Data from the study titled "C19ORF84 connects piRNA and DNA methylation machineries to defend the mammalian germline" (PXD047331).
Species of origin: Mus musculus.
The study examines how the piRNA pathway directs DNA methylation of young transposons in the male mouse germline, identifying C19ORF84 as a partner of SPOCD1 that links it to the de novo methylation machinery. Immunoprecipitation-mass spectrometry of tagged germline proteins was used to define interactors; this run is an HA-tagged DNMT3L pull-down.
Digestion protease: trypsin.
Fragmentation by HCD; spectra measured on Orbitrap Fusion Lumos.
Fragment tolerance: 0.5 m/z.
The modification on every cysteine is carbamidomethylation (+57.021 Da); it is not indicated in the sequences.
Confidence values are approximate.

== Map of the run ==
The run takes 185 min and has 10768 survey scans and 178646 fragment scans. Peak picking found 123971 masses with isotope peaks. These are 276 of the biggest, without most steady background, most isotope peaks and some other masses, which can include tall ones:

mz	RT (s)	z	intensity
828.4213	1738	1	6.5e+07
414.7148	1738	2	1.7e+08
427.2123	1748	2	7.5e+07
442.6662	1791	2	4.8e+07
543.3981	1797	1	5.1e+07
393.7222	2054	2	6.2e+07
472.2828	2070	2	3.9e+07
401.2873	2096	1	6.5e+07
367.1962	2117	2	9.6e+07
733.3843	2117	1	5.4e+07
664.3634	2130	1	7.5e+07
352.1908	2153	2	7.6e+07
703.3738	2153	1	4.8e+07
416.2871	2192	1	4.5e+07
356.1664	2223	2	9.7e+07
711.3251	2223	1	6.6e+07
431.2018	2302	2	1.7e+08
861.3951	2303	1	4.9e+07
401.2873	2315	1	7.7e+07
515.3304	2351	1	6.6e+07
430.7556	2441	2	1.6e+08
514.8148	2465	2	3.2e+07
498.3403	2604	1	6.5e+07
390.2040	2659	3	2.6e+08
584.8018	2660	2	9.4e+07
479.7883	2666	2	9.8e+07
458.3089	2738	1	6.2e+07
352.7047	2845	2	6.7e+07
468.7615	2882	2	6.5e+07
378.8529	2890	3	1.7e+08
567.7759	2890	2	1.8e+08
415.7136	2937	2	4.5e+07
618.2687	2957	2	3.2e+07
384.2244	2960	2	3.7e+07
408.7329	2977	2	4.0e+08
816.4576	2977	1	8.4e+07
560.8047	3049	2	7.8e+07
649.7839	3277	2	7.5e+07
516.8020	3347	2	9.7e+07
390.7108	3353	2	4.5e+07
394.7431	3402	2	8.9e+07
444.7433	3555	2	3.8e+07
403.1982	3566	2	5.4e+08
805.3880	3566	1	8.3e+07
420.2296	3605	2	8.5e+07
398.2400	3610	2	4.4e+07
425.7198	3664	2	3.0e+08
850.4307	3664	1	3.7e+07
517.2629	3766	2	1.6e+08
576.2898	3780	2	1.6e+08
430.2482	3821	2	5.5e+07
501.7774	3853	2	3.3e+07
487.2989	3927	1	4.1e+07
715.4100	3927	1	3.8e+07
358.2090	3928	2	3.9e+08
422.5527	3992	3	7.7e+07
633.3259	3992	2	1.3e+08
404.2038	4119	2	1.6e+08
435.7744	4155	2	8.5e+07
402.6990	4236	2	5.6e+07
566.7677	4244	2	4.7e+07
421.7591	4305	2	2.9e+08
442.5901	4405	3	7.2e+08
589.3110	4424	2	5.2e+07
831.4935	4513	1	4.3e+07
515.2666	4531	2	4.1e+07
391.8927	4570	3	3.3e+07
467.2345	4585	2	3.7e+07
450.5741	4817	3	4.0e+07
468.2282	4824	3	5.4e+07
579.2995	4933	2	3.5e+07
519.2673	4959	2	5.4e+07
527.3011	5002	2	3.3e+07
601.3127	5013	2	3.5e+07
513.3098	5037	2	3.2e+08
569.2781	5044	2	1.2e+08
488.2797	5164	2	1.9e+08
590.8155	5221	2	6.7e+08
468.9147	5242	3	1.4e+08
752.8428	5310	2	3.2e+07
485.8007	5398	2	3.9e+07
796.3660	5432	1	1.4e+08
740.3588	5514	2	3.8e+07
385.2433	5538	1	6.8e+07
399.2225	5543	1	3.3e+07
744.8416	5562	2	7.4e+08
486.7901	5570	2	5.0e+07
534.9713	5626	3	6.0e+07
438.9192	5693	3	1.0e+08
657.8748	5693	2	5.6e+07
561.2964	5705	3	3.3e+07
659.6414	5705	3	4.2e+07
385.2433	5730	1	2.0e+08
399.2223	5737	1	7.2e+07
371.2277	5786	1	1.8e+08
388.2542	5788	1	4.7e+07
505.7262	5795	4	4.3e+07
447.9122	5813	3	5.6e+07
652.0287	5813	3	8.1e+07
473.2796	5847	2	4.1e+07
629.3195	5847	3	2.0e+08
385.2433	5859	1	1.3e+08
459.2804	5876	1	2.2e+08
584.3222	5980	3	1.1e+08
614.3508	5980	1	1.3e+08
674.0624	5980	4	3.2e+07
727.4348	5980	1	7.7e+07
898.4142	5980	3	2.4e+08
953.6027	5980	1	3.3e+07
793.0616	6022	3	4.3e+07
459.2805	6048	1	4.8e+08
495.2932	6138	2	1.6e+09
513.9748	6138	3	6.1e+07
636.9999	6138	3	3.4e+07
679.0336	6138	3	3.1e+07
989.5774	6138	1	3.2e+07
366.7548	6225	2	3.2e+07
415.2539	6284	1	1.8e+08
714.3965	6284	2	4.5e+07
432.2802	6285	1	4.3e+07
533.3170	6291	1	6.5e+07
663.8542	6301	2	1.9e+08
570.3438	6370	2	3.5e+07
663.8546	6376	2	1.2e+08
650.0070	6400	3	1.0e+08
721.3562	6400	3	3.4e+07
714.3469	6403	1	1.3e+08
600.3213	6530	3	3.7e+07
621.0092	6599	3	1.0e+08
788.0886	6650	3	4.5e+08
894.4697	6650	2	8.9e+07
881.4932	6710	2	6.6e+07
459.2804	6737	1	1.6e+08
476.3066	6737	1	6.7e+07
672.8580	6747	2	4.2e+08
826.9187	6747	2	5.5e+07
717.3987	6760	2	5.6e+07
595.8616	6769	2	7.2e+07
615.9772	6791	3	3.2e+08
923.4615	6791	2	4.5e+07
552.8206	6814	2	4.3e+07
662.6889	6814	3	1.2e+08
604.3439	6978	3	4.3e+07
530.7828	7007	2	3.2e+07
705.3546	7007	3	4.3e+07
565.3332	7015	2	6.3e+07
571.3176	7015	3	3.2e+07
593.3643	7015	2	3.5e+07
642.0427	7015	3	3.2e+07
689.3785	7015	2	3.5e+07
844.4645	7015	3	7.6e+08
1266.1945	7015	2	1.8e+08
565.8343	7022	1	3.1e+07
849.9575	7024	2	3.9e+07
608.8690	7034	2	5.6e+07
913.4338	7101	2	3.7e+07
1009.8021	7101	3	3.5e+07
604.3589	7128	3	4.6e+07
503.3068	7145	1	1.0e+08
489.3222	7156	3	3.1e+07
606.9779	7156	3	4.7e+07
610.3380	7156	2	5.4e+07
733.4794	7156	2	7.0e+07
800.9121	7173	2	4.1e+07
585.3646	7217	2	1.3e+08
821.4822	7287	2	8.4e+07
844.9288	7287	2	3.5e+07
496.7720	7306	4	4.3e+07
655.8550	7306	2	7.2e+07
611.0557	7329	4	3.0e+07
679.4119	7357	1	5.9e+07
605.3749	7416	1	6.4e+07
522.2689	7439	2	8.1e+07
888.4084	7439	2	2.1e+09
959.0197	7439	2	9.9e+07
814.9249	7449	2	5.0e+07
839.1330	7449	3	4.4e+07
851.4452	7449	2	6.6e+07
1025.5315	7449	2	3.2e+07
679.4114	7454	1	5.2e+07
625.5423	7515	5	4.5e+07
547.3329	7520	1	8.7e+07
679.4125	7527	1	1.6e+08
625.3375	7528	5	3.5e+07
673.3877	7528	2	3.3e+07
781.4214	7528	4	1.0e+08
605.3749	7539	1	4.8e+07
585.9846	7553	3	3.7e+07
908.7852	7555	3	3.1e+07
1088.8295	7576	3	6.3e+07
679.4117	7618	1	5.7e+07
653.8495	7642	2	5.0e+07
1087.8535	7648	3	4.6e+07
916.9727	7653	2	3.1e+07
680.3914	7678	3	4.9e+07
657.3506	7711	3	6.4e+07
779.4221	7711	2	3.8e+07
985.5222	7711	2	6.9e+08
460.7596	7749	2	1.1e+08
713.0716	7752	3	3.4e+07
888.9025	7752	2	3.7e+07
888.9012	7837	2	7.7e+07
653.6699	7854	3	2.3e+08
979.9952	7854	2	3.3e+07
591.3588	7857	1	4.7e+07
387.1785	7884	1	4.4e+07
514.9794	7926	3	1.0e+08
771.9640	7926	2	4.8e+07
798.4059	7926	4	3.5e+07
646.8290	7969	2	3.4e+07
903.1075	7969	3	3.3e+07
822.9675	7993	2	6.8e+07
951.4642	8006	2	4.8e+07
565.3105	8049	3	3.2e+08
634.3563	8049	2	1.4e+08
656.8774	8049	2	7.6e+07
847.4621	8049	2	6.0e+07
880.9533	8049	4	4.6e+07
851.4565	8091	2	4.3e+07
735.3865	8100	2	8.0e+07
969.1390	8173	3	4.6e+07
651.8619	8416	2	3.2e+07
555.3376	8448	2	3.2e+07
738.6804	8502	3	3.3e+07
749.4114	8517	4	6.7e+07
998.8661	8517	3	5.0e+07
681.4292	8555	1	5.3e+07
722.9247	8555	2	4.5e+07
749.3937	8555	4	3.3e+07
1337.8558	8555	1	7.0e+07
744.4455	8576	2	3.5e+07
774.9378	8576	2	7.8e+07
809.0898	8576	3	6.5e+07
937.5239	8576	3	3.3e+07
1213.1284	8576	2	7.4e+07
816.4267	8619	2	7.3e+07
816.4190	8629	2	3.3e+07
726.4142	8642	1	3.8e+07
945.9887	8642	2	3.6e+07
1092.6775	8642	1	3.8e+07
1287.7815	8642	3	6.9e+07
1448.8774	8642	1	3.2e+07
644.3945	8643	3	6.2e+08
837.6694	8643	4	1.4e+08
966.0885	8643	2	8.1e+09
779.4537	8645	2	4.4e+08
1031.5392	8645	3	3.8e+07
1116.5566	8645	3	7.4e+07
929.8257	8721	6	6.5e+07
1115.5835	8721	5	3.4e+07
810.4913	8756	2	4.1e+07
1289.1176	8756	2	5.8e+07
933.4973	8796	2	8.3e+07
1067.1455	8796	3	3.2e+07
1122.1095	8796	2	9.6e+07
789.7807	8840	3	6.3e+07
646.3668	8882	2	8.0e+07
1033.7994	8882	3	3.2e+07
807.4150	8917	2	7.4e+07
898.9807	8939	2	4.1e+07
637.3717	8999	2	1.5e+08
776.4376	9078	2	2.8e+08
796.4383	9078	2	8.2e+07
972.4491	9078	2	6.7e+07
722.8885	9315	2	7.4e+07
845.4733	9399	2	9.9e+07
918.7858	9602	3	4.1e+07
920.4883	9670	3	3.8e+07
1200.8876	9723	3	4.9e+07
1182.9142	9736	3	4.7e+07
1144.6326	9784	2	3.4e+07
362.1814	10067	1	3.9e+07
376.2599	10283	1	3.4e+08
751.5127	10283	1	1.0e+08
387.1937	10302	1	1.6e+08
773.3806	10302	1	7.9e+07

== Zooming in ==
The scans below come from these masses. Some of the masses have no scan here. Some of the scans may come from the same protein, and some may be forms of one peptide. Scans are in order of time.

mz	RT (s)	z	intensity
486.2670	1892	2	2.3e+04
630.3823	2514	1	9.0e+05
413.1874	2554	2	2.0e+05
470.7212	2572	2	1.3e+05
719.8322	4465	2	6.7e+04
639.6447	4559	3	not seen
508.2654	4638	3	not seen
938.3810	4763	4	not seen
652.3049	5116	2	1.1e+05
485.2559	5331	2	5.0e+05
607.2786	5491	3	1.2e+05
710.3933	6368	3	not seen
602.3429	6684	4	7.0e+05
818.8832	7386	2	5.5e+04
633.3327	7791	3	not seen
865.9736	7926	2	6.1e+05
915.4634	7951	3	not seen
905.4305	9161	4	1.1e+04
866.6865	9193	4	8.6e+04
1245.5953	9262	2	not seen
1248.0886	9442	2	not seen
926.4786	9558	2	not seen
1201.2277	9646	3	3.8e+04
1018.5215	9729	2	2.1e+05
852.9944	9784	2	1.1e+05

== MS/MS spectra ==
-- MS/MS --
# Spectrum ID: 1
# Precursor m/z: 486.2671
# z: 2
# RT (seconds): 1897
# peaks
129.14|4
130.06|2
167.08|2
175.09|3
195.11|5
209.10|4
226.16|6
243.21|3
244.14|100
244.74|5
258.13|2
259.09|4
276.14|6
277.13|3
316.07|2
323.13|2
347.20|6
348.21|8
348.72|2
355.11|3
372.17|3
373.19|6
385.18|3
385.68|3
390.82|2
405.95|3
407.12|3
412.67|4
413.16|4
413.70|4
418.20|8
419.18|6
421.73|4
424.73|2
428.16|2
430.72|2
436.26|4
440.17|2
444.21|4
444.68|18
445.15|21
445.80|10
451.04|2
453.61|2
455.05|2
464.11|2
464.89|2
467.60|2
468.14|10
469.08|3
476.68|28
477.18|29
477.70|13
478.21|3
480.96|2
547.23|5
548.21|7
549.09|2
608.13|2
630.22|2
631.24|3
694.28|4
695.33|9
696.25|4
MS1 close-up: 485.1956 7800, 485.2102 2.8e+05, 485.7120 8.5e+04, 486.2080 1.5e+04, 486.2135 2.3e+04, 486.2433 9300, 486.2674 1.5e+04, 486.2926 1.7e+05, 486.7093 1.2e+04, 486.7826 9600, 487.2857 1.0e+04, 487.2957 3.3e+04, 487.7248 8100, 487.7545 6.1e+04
Hits:
1. EEIRPATR (very strong)
Source protein: Crystallin beta-gamma domain containing 1 (Crybg1, A0A0G2JG52)
Peak labels:
mz,ion
477.18,prec-H2O++
695.33,y6-H2O
348.21,y6-H2O++
347.20,y3
276.14,y2
444.21,y4
175.09,y1
372.17,b3

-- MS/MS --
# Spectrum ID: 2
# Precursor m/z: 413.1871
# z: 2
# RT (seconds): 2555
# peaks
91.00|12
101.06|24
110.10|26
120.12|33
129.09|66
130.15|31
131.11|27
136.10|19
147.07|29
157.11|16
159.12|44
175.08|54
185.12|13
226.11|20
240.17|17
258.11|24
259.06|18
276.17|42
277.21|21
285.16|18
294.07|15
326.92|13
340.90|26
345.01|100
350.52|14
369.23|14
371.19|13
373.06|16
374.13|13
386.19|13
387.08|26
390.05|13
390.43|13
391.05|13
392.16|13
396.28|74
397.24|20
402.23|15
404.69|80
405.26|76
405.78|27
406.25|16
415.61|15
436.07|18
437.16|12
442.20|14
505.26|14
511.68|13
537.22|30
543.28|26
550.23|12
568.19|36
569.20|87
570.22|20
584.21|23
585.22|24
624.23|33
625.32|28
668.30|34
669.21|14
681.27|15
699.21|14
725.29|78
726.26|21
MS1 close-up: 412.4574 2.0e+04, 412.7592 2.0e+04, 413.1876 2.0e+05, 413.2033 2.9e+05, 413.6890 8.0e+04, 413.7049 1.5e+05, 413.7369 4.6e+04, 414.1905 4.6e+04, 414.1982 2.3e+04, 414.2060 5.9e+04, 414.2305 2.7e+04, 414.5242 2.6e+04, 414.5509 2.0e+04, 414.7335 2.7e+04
Hits: unidentified

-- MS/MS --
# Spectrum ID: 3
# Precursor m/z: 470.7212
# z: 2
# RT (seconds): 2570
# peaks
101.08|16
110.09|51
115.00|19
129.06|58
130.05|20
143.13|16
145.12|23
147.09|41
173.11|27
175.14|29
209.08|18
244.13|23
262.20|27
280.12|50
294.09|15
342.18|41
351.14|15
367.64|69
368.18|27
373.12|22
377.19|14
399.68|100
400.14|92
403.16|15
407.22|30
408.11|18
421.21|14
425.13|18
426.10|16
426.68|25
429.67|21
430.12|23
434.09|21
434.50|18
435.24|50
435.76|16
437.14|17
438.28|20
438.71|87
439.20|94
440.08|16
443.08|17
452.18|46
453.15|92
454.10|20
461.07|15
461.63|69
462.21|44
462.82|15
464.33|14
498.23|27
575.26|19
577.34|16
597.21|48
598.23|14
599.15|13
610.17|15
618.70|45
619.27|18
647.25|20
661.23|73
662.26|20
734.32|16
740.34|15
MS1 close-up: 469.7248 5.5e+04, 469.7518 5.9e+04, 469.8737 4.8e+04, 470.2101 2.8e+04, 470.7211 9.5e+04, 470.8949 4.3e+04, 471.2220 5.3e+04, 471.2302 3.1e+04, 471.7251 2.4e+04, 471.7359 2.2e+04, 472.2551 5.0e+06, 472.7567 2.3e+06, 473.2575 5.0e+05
Hits:
1. AAHYFGM[Oxidation]K (very strong)
Source protein: Sphingosine-1-phosphate lyase 1 (Sgpl1, Q8R0X7)
Peak labels:
mz,ion
399.68,y6++
661.23,y5
461.63,prec-H2O++
129.06,y1-H2O
110.09,imm H
280.12,b3
435.24,y7++
147.09,y1
262.20,b3-H2O
498.23,y4
662.26,y5 isotope
647.25,b6
115.00,a2
425.13,b4-H2O
443.08,b4
143.13,b2
351.14,y3
294.09,y2

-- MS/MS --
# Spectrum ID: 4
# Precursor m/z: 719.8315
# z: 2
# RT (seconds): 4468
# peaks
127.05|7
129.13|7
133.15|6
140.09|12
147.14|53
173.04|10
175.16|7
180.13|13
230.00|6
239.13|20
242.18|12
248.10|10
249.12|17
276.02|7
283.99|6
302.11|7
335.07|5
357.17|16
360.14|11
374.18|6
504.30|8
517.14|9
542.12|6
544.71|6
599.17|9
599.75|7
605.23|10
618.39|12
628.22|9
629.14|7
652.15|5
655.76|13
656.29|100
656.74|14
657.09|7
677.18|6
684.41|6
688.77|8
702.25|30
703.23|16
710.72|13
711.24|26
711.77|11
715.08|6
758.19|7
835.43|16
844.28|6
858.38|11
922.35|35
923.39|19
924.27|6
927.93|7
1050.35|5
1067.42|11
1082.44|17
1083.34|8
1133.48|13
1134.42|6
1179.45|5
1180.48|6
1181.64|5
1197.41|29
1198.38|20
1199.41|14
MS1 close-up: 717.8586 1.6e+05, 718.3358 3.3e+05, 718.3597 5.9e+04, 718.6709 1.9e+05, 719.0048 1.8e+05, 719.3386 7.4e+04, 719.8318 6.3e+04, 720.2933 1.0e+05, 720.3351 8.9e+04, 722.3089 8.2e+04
Hits:
1. AGLN[Deamidated]CSTETM[Oxidation]PIK (very strong)
Source protein: Eukaryotic translation initiation factor 2 subunit 1 (Eif2s1, Q6ZWX6)
Peak labels:
mz,ion
656.29,y11++
147.14,y1
922.35,y8
1197.41,y10
1198.38,y10 isotope
923.39,y8 isotope
1082.44,y9 or b10
357.17,b4 or y3
835.43,y7
710.72,prec-H2O++
242.18,b3
605.23,y5
599.17,y10++
517.14,b5
504.30,y4
1180.48,y10-NH3
684.41,y12++
1181.64,y10-NH3 isotope

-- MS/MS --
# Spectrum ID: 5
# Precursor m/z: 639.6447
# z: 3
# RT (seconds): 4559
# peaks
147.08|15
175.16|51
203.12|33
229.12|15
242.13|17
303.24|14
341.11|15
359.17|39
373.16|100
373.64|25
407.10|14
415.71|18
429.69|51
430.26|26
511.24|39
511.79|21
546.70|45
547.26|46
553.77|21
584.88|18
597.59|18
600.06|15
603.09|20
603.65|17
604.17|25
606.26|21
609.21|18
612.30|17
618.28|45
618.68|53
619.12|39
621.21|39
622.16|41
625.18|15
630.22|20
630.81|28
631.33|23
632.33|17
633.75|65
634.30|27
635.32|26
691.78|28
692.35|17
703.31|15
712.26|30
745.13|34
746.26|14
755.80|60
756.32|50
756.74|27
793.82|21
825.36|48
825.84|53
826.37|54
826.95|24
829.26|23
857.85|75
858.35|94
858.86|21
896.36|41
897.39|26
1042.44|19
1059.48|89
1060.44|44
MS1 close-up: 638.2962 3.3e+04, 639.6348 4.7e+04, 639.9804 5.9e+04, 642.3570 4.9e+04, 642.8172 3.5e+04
Hits:
1. TTGM[Oxidation]GAIYGM[Oxidation]AQATIDRK (very strong)
Source protein: Sphingosine-1-phosphate lyase 1 (Sgpl1, Q8R0X7)
Peak labels:
mz,ion
858.35,y16++
633.75,prec-H2O+++
755.80,y14++
175.16,a2
203.12,b2
691.78,y12++
829.26,y15++
553.77,y10++
606.26,y17+++
630.22,b7-H2O
242.13,b3-H2O
703.31,y6
147.08,y1
407.10,b4
303.24,y2

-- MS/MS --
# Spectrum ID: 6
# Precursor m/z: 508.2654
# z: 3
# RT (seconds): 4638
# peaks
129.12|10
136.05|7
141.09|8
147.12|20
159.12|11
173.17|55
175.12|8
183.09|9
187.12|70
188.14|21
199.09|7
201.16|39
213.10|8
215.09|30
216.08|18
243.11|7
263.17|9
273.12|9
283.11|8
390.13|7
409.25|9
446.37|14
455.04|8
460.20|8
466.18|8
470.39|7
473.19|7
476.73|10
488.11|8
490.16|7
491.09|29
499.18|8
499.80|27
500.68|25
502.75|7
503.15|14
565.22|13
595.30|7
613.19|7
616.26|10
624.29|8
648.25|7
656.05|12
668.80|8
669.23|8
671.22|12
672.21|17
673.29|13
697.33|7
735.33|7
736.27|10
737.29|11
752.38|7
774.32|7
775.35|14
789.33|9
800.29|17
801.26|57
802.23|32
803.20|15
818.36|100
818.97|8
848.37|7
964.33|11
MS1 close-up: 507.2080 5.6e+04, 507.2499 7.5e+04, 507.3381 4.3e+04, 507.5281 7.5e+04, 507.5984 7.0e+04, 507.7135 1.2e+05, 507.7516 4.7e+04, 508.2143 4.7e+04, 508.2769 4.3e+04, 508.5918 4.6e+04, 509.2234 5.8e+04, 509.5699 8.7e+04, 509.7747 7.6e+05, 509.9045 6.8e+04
Hits: no confident match

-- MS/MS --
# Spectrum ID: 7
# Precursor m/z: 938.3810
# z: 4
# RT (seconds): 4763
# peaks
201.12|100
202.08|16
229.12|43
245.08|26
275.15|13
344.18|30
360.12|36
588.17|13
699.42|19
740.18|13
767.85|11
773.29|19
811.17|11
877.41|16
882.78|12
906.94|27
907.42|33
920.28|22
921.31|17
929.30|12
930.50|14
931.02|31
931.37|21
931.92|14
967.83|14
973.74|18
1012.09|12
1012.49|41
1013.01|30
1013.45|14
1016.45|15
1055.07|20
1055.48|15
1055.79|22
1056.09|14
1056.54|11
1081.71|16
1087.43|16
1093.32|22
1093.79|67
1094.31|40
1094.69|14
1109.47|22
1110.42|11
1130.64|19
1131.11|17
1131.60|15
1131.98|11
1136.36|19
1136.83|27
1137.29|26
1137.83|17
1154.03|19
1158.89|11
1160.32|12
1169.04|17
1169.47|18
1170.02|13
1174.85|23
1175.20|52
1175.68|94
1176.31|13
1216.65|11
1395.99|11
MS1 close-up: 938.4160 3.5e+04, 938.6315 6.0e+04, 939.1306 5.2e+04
Hits:
1. DLDEDEDEDEDDVGEHEDDHPGM[Oxidation]EVVLHEDKK (very strong)
Source protein: 116 kDa U5 small nuclear ribonucleoprotein component (Eftud2, O08810)
Peak labels:
mz,ion
201.12,a2
1093.79,y28+++
1175.20,y30+++
229.12,b2
1012.49,y26+++
931.02,y24+++
344.18,b3
920.28,b16-H2O++
699.42,y12++ or b6-H2O
1016.45,y17++
275.15,y2
588.17,b5
929.30,b16++
1158.89,y20++
811.17,y21+++
767.85,y13++ or b13++
1395.99,y24++

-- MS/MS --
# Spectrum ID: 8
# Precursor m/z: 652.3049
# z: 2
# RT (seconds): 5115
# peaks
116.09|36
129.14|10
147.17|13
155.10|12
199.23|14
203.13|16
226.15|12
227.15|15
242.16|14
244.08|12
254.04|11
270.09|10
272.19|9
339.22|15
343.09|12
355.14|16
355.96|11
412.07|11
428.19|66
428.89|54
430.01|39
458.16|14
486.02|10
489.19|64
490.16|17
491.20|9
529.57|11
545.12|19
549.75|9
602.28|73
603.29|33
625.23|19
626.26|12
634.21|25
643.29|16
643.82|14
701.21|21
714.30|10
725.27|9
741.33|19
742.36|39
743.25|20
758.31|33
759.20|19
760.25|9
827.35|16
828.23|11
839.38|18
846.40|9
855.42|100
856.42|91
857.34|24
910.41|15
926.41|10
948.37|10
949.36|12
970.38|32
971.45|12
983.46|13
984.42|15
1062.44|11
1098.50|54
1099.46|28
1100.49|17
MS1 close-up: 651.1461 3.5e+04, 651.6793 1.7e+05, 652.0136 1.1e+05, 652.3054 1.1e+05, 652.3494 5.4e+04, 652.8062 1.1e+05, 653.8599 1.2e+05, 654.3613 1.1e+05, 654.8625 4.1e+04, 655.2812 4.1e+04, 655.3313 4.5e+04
Hits:
1. SDASSPTISPASSP (strong)
Source protein: Krueppel-like factor 13 (Klf13, Q9JJZ6)
Peak labels:
mz,ion
116.09,y1
741.33,b8-H2O or y8-H2O
545.12,b6 or y6
203.13,y2 or b2
643.29,prec-H2O++
458.16,y5
343.09,b4-H2O or y4-H2O
846.40,b9

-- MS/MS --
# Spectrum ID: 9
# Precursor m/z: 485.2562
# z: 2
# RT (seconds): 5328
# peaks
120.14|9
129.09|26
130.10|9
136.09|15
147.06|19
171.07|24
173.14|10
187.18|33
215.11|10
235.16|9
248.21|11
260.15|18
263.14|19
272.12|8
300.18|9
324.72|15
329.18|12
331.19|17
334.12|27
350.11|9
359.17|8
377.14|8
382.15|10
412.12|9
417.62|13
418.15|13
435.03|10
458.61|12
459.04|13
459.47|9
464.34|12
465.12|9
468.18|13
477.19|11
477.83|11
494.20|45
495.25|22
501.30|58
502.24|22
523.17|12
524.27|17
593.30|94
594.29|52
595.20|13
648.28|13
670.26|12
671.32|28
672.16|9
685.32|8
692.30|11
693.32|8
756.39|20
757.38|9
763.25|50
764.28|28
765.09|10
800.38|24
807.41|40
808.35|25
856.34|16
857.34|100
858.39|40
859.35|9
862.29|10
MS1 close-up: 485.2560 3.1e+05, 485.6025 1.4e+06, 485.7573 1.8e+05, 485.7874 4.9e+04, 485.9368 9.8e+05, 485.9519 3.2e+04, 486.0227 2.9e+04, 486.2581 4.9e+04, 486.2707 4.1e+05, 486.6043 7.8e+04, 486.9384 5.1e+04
Hits:
1. LGEFFQTK (strong)
Source protein: 116 kDa U5 small nuclear ribonucleoprotein component (Eftud2, O08810)
Peak labels:
mz,ion
129.09,y1-H2O
171.07,b2
147.06,y1
856.34,y7
523.17,y4
670.26,y5
248.21,y2
300.18,b3
120.14,imm F
272.12,a3
359.17,y3-NH3

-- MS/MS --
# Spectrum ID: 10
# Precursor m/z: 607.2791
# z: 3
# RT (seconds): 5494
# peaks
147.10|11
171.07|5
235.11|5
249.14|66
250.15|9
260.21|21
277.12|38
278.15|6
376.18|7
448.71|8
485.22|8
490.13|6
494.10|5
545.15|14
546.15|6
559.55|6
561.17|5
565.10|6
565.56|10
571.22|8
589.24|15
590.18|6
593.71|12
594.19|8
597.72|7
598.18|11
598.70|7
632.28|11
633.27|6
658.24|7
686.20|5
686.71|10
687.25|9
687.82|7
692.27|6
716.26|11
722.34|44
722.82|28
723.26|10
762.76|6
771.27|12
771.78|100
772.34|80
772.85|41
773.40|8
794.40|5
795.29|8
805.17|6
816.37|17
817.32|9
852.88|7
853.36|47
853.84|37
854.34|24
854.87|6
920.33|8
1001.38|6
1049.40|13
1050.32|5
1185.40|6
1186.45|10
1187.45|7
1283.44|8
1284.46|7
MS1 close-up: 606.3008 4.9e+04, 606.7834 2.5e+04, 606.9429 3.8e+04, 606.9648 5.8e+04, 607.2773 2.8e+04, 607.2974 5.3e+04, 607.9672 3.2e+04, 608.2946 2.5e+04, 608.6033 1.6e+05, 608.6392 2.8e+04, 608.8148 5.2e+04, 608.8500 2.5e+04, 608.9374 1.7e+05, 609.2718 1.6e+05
Hits:
1. NYYPMVQSAFIEDDK (very weak)
Source protein: Epididymis-specific alpha-mannosidase (Man2b2, O54782), if the peptide is right
Peak labels:
mz,ion
771.78,y13++
853.36,y14++
722.34,b12++
260.21,b2-H2O
147.10,y1
448.71,b7++

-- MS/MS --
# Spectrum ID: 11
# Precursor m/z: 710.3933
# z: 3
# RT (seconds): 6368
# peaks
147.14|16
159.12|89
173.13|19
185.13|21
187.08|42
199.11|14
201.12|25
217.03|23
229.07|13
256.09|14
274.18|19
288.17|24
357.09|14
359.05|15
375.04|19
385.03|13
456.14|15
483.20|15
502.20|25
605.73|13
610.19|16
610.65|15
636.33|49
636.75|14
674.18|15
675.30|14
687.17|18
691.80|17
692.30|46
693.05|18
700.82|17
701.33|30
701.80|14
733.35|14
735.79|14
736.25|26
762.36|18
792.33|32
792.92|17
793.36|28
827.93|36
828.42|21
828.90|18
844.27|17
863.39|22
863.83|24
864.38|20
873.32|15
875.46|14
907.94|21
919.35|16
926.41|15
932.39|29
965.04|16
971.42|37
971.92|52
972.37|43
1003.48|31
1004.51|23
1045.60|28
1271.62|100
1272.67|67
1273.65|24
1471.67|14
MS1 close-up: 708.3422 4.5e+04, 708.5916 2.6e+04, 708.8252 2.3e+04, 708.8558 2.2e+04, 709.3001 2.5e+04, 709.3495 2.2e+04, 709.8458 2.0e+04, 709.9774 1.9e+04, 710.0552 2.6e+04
Hits:
1. SVSEAALAQPEGLLGTDTLKK with an M+1 precursor (strong)
Source protein: Hormone-sensitive lipase (Lipe, P54310)
Peak labels:
mz,ion
1271.62,y12
159.12,a2
1272.67,y12 isotope
971.92,y19++
636.33,y12++
187.08,b2
827.93,y16++
792.33,y15++
701.33,a8
1045.60,y10
736.25,y14++
863.83,y17++
274.18,b3
762.36,y7
700.82,y13++
147.14,y1
456.14,b5-H2O
256.09,b3-H2O
875.46,y8

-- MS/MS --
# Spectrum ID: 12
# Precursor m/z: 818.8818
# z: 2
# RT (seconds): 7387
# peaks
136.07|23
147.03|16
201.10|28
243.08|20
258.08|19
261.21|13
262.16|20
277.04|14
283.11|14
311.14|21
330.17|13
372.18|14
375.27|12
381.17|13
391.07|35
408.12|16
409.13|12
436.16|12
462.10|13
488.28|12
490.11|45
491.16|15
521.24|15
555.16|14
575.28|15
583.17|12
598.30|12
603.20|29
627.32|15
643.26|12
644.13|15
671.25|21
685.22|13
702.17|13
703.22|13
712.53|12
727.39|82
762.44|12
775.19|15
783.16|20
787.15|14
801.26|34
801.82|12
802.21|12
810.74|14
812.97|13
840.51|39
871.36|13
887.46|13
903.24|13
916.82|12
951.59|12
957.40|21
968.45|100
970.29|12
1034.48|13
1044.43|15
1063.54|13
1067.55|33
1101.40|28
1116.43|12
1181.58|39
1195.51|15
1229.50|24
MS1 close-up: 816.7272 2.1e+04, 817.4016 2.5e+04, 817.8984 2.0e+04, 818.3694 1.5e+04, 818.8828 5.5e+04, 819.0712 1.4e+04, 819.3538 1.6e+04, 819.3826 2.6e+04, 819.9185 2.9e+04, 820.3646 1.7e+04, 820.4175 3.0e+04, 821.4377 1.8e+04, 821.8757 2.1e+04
Hits:
1. M[Oxidation]NEVIVGNDQLM[Oxidation]EI (very strong)
Source protein: Translation initiation factor eIF2B subunit gamma (Eif2b3, B1AUN2)
Peak labels:
mz,ion
490.11,b4
391.07,b3
603.20,b5
1229.50,b11
262.16,b2
243.08,y2-H2O
408.12,y3
491.16,b4 isotope
521.24,y4
575.28,a5
462.10,a4
685.22,b6-NH3
1034.48,y9
702.17,b6
261.21,y2
1116.43,b10
970.29,b9-H2O

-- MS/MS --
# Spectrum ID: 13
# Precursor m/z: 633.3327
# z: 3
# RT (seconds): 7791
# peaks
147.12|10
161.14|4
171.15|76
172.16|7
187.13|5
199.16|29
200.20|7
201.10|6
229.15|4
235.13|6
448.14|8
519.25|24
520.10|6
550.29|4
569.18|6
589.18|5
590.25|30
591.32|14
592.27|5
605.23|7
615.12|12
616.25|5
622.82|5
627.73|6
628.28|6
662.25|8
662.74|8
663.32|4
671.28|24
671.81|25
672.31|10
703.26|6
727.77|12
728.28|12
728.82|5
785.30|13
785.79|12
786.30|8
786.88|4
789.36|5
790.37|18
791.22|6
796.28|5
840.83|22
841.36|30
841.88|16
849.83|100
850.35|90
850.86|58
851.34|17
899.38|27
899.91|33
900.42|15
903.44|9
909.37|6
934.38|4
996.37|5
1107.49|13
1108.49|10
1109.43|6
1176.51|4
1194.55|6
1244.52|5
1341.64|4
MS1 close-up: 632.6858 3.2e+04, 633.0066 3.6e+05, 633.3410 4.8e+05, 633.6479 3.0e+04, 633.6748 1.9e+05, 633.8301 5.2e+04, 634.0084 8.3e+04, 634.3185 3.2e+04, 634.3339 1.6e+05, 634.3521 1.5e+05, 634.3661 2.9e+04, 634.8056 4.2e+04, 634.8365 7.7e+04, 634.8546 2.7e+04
Hits: unknown

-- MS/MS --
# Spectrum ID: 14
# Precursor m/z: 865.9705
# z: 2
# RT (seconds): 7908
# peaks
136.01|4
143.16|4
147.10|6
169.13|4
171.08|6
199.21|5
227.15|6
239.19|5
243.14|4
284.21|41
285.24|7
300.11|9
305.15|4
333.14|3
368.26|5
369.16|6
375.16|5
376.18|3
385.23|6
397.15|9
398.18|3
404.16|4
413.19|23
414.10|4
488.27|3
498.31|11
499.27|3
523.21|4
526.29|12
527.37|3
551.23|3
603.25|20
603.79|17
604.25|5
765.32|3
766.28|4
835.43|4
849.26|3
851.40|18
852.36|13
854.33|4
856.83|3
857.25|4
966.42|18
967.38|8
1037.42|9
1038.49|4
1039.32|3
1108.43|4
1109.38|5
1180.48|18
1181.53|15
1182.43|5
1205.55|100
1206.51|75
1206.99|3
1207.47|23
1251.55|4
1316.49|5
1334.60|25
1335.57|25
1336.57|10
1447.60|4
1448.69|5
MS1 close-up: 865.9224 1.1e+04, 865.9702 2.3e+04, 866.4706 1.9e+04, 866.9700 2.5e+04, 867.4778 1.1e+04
Hits:
1. GLLIEPAAN[Deamidated]SYLLAER (strong)
Source protein: Protein-glutamine gamma-glutamyltransferase 2 (Tgm2, P21981)
Peak labels:
mz,ion
1205.55,y11
1206.51,y11 isotope
284.21,b3
1335.57,y12 isotope
1334.60,y12
603.25,y11++
966.42,y8
851.40,y7
526.29,b5
498.31,a5
397.15,b4
1037.42,y9
369.16,a4
171.08,b2
375.16,y3
1316.49,y12-H2O
1038.49,y9 isotope
1108.43,y10
1447.60,y13
143.16,a2
136.01,imm Y
398.18,b4 isotope
488.27,y4
765.32,b8
527.37,b5 isotope

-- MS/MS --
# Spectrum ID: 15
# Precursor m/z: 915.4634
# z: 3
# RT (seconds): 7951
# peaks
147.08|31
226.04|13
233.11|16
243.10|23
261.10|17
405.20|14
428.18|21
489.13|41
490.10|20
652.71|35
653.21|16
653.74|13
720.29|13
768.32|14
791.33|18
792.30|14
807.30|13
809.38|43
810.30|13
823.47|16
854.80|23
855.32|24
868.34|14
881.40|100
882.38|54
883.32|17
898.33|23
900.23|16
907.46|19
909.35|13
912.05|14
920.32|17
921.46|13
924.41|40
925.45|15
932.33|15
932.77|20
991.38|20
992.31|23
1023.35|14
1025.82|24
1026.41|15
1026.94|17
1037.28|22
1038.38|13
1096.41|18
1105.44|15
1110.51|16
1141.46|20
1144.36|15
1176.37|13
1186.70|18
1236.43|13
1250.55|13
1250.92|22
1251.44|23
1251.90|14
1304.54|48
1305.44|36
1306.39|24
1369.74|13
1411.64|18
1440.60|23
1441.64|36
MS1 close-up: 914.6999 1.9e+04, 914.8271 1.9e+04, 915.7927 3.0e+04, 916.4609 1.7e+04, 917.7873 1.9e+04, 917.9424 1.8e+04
Hits:
1. HLLSLM[Oxidation]GIPYLDAPSEAEASCAALAK (strong)
Source protein: Flap endonuclease 1 (Fen1, P39749)
Peak labels:
mz,ion
881.40,b8
882.38,b8 isotope
1304.54,y13
1305.44,y13 isotope
652.71,y13++
147.08,y1
1440.60,b13
932.77,y18++
991.38,y10
1141.46,b10
791.33,y8
920.32,y9
233.11,b2-H2O
868.34,b16-H2O++
768.32,b7
720.29,y7
909.35,prec-H2O+++
1369.74,b12
226.04,b4++

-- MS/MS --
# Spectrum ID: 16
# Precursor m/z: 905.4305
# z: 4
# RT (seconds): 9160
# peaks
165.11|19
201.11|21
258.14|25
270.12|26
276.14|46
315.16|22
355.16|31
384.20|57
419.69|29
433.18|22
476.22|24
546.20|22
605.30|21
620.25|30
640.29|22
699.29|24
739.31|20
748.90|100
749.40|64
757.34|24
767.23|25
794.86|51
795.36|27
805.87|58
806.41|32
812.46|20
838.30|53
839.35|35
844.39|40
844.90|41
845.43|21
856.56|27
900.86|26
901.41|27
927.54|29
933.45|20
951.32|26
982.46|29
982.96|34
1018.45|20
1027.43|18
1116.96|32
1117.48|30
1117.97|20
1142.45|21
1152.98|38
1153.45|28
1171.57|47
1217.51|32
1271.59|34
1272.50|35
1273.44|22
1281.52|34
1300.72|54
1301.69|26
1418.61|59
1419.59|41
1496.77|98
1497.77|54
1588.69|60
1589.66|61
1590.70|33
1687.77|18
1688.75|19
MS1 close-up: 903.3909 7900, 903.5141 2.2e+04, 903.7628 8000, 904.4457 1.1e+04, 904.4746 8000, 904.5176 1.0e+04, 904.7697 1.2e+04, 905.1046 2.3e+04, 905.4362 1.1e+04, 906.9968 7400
Hits:
1. FQSSAVM[Oxidation]ALQEACESYLVGLFEDTNLCAIHAK (very strong)
Source protein: a variant or close relative of Histone H3.2 (H3c2, P84228)
Peak labels:
mz,ion
1589.66,y14 isotope
1588.69,y14
1418.61,y12
838.30,b8
794.86,y14++
276.14,b2
1419.59,y12 isotope
844.39,y15++
839.35,b8 isotope
1271.59,y11
982.96,y17++
355.16,y3
620.25,b6
419.69,b8++
951.32,b9
270.12,y5++
767.23,b7
258.14,b2-H2O
699.29,y6
476.22,b9++
640.29,b12++
433.18,b4-NH3
201.11,y2-NH3
1142.45,y10
933.45,b9-H2O
739.31,a7
812.46,y7
1688.75,y15 isotope
1027.43,y9
1687.77,y15

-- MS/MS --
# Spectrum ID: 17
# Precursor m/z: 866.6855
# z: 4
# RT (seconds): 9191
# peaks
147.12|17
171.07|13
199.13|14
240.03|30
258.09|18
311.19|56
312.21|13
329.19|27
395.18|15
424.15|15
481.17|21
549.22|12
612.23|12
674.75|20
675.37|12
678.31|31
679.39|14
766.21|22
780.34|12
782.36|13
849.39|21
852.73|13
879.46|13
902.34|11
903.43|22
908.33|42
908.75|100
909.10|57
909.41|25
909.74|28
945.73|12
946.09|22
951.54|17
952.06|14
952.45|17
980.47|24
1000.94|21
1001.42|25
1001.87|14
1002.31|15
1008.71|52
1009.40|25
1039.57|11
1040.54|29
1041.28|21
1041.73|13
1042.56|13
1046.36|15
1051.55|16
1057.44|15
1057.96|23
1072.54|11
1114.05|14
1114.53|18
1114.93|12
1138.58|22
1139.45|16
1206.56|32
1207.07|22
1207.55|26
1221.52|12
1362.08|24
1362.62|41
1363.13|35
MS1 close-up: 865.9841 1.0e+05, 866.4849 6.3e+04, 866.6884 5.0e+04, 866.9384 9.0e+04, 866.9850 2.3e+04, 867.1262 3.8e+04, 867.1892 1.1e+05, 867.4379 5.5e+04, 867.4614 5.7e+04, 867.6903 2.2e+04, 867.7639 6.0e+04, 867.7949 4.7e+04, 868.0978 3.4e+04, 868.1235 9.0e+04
Hits:
1. EQALGLEPTLGQLLGVAHHFDLDTETPAN[Deamidated]GYR (weak)
Source protein: Hormone-sensitive lipase (Lipe, P54310), if the peptide is right
Peak labels:
mz,ion
311.19,b3-H2O
908.33,y8
1362.62,y25++
1206.56,y22++
678.31,y6
240.03,b2-H2O
329.19,b3
1001.42,y18++
1009.40,y9
1057.96,y19++
481.17,b5-H2O
258.09,b2
424.15,b4-H2O
395.18,y3
1114.05,y20++ or b21++
679.39,y6 isotope
612.23,b6

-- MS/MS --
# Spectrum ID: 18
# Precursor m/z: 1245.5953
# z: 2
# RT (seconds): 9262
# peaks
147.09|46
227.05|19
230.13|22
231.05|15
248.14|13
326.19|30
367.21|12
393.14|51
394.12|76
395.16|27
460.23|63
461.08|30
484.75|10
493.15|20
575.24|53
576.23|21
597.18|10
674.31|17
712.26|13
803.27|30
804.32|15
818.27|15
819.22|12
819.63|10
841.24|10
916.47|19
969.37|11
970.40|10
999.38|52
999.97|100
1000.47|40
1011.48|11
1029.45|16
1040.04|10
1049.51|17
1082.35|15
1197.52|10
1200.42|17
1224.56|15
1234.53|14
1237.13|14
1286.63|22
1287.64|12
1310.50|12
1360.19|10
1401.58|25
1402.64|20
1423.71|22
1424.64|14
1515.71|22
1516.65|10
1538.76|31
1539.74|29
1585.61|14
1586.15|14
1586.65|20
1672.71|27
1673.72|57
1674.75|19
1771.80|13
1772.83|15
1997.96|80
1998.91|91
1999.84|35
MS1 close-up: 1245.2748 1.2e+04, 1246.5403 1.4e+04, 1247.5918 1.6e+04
Hits:
1. DN[Deamidated]YVPEVSALDQEIIEVDPDTK (moderate)
2. DNYVPEVSALDQ[Deamidated]EIIEVDPDTK (very weak)
Source protein: Small ribosomal subunit protein eS17 (Rps17, P63276)
Peak labels (best match):
mz,ion
999.97,y18++
1998.91,y18 isotope
1997.96,y18
394.12,b3
460.23,y4
575.24,y5
147.09,y1
803.27,y7
395.16,b3 isotope
1672.71,y15
1401.58,y12
230.13,y2-H2O
1286.63,y11
576.23,y5 isotope
1402.64,y12 isotope
493.15,b4
916.47,y8
1049.51,y19++
674.31,y6
1029.45,y9
1772.83,y16 isotope
804.32,y7 isotope
231.05,b2
818.27,b7
1771.80,y16
248.14,y2
1287.64,y11 isotope
1011.48,y9-H2O
1040.04,y19-H2O++

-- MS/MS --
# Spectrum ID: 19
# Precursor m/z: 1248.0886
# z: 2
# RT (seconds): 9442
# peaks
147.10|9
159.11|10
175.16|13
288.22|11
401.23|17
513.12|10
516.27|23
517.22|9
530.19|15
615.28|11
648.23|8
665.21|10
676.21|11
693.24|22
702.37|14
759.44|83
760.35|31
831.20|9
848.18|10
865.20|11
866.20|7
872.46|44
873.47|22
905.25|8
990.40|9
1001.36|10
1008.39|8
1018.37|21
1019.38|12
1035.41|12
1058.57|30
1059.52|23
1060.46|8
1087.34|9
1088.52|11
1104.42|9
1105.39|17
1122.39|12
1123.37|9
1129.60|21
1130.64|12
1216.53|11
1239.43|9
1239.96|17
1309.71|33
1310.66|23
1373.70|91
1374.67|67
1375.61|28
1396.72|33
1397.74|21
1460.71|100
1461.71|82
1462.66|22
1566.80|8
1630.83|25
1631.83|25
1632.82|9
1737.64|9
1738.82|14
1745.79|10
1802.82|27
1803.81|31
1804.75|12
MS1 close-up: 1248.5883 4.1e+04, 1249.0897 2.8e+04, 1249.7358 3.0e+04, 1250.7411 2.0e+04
Hits:
1. WDNNYGDGISPM[Oxidation]AWIGSVDILR (very strong)
Source protein: Protein-glutamine gamma-glutamyltransferase 2 (Tgm2, P21981)
Peak labels:
mz,ion
1460.71,y13
1373.70,y12
759.44,y7
1461.71,y13 isotope
1374.67,y12 isotope
872.46,y8
760.35,y7 isotope
1803.81,y17 isotope
1058.57,y9
1802.82,y17
1630.83,y15
1631.83,y15 isotope
516.27,y4
1059.52,y9 isotope
873.47,y8 isotope
693.24,b5
1129.60,y10
1018.37,b9-NH3
1105.39,b10-NH3
401.23,y3
530.19,b4
702.37,y6
175.16,y1
1035.41,b9
1019.38,b9-NH3 isotope
1130.64,y10 isotope
1122.39,b10
288.22,y2
615.28,y5
1088.52,y20-H2O++
865.20,b7
676.21,b5-NH3
513.12,b4-NH3
665.21,a5
1745.79,y16
848.18,b7-NH3
1104.42,b10-H2O
1123.37,b10 isotope
517.22,y4 isotope
905.25,b8-NH3
866.20,b7 isotope

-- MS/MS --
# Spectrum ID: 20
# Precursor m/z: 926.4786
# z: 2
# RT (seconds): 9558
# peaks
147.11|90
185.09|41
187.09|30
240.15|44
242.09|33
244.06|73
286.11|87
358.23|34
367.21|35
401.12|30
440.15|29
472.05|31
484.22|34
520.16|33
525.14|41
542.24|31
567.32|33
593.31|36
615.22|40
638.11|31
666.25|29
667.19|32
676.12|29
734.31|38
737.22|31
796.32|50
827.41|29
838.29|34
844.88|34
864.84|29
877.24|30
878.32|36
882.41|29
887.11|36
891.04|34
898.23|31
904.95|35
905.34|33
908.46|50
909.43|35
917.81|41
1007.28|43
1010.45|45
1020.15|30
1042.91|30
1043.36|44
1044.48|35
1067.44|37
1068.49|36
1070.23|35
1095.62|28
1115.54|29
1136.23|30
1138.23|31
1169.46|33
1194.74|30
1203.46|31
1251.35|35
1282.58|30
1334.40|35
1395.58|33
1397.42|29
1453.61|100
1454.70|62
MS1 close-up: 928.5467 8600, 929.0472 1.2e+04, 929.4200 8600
Hits:
1. ADVLGDDGSLLFEYLPK (strong)
Source protein: Zinc finger and BTB domain-containing protein 46 (Zbtb46, Q8BID6)
Peak labels:
mz,ion
1453.61,y13
147.11,y1
286.11,b3
244.06,y2
1454.70,y13 isotope
796.32,y6
909.43,y7
891.04,y16++
520.16,y4
1203.46,b12
187.09,b2
882.41,y16-H2O++ or y16-NH3++

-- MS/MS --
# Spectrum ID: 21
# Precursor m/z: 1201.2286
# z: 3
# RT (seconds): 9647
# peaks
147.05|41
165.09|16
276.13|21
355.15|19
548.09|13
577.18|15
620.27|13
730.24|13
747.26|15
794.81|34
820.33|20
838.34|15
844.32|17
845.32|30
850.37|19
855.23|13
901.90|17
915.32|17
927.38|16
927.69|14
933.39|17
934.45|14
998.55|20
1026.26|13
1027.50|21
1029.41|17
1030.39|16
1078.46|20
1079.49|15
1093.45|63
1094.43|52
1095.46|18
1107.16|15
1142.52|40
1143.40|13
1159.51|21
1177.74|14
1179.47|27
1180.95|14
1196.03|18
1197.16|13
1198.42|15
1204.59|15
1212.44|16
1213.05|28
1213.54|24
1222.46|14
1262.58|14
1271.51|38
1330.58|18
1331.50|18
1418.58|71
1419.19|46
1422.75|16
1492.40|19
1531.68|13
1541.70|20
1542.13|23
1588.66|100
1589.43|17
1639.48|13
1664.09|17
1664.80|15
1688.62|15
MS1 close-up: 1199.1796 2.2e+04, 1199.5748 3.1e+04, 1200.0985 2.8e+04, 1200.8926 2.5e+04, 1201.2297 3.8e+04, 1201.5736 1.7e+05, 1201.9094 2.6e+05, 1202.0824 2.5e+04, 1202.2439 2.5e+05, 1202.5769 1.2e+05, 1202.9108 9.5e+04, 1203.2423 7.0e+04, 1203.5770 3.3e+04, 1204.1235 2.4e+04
Compared with scan 16, the neutral mass is about 17.03 Da lighter. The peaks in common include scan 16's y3, y9, y10, y11, y12, y14, y14++ and y15++.
Hits:
1. FQSSAVM[Oxidation]ALQ[Ammonia-loss]EACESYLVGLFEDTNLCAIHAK (weak)
Source protein: a variant or close relative of Histone H3.2 (H3c2, P84228), if the peptide is right
Peak labels:
mz,ion
1588.66,y14
1418.58,y12
147.05,y1
1142.52,y10
1271.51,y11
794.81,y14++
1027.50,y9
276.13,b2
820.33,b8-H2O
998.55,b18-H2O++
1541.70,y27++
355.15,y3
1664.09,y30++
933.39,b9-H2O
844.32,y15++
838.34,b8
1262.58,b12
620.27,b6
1143.40,y10 isotope
1531.68,y13
1026.26,y18++

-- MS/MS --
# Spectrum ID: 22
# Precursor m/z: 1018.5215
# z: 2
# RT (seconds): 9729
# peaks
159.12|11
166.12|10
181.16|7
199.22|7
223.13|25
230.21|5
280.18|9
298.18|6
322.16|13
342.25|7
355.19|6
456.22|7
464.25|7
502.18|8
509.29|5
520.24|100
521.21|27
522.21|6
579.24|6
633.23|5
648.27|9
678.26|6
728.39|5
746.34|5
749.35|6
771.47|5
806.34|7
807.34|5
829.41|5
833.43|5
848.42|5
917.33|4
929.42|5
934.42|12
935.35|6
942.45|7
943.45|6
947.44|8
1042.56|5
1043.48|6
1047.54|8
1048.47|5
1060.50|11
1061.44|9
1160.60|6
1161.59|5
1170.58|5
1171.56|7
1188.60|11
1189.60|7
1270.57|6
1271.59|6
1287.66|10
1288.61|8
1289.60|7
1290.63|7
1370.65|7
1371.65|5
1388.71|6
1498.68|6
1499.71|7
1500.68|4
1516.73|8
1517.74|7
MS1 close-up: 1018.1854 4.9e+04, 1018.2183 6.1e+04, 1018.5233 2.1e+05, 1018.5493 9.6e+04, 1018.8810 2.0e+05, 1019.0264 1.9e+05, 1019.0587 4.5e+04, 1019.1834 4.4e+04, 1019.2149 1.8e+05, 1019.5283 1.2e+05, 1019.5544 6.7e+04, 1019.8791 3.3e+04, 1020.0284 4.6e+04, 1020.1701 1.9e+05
Hits:
1. LLDFGSLSNLQVTQPTVGM[Oxidation] (very strong)
Source protein: Small ribosomal subunit protein eS17 (Rps17, P63276)
Peak labels:
mz,ion
520.24,y5
521.21,y5 isotope
223.13,y2
322.16,y3
1060.50,b10
1188.60,b11
1287.66,b12
166.12,y1
1061.44,b10 isotope
648.27,y6
502.18,y5-H2O
947.44,b9
1288.61,b12 isotope
1516.73,b14
1517.74,b14 isotope
1171.56,b11-NH3
1370.65,b13-H2O
342.25,b3
1499.71,b14-NH3
1189.60,b11 isotope
199.22,a2
1388.71,b13
1043.48,b10-NH3
1270.57,b12-NH3
749.35,y7
1160.60,a11
1498.68,b14-H2O
1271.59,b12-NH3 isotope
1042.56,b10-H2O
929.42,b9-H2O
833.43,b8
633.23,b6
1170.58,b11-H2O
848.42,y8
746.34,b7
728.39,b7-H2O
1500.68,b14-NH3 isotope

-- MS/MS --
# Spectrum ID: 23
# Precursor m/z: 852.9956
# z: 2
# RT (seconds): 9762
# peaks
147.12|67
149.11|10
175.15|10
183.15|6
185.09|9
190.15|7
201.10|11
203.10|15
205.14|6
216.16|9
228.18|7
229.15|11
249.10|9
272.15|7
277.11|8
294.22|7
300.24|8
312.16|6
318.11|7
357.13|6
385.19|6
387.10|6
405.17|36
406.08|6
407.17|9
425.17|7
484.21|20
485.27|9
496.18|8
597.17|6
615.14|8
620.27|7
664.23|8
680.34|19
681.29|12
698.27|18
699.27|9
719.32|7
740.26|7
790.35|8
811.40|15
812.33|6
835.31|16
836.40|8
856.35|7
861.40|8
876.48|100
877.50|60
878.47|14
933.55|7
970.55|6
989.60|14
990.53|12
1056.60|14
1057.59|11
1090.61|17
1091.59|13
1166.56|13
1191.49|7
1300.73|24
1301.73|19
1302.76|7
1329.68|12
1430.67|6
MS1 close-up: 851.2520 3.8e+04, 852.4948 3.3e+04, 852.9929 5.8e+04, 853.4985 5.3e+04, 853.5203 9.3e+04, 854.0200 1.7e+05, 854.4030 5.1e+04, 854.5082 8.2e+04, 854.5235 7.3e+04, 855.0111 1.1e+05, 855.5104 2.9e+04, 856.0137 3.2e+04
Hits:
1. [Acetyl]-M[Oxidation]QSPLTIPVPVPVLR (strong)
Source protein: Gem-associated protein 7 (Gemin7, Q9CWY4)
Peak labels:
mz,ion
876.48,y8
877.50,y8 isotope
405.17,b3
1300.73,y12
484.21,y4
1301.73,y12 isotope
680.34,y6
698.27,b6-H2O
1090.61,y10
811.40,b7-H2O
989.60,y9
1091.59,y10 isotope
175.15,y1
615.14,b5
190.15,b1
318.11,b2
406.08,b3 isotope
597.17,b5-H2O

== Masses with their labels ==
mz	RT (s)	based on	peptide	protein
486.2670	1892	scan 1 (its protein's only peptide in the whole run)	EEIRPATR	Crybg1 (rests on one peptide)
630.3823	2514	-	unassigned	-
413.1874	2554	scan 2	unassigned	-
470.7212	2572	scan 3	AAHYFGM[Oxidation]K	Sgpl1
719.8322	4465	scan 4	AGLN[Deamidated]CSTETM[Oxidation]PIK	Eif2s1
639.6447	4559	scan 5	TTGM[Oxidation]GAIYGM[Oxidation]AQATIDRK	Sgpl1
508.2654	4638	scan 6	unassigned	-
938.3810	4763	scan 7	DLDEDEDEDEDDVGEHEDDHPGM[Oxidation]EVVLHEDKK	Eftud2
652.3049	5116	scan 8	SDASSPTISPASSP	Klf13
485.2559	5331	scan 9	LGEFFQTK	Eftud2
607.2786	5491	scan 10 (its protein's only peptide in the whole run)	NYYPMVQSAFIEDDK (only a guess)	Man2b2, if the peptide is right (rests on one peptide)
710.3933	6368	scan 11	SVSEAALAQPEGLLGTDTLKK with an M+1 precursor	Lipe
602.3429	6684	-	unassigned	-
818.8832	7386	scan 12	M[Oxidation]NEVIVGNDQLM[Oxidation]EI	Eif2b3
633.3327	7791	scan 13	unassigned	-
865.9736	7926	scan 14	GLLIEPAAN[Deamidated]SYLLAER	Tgm2
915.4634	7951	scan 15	HLLSLM[Oxidation]GIPYLDAPSEAEASCAALAK	Fen1
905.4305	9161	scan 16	FQSSAVM[Oxidation]ALQEACESYLVGLFEDTNLCAIHAK	a variant or close relative of H3c2
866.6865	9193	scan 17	EQALGLEPTLGQLLGVAHHFDLDTETPAN[Deamidated]GYR (only a guess)	Lipe, if the peptide is right
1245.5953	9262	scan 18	DN[Deamidated]YVPEVSALDQEIIEVDPDTK (site uncertain)	Rps17
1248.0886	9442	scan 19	WDNNYGDGISPM[Oxidation]AWIGSVDILR	Tgm2
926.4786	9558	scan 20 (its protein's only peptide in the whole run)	ADVLGDDGSLLFEYLPK	Zbtb46 (rests on one peptide)
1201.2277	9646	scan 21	FQSSAVM[Oxidation]ALQ[Ammonia-loss]EACESYLVGLFEDTNLCAIHAK (uncertain)	a variant or close relative of H3c2, if the peptide is right
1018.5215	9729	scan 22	LLDFGSLSNLQVTQPTVGM[Oxidation]	Rps17
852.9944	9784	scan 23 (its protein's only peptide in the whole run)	[Acetyl]-M[Oxidation]QSPLTIPVPVPVLR	Gemin7 (rests on one peptide)

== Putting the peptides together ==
- Scans 3 and 5: 2 peptides of Sphingosine-1-phosphate lyase 1 (Sgpl1, Q8R0X7). These scans cover residues 248-255 and 519-536 of its 568 residues.
- Scans 7 and 9: 2 peptides of 116 kDa U5 small nuclear ribonucleoprotein component (Eftud2, O08810). These scans cover residues 32-63 and 713-720 of its 971 residues.
- Scans 14 and 19: 2 peptides of Protein-glutamine gamma-glutamyltransferase 2 (Tgm2, P21981). These scans cover residues 241-262 and 564-579 of its 686 residues.
- Scans 18 and 22: 2 peptides of Small ribosomal subunit protein eS17 (Rps17, P63276). These scans cover residues 82-103 and 108-126 of its 135 residues.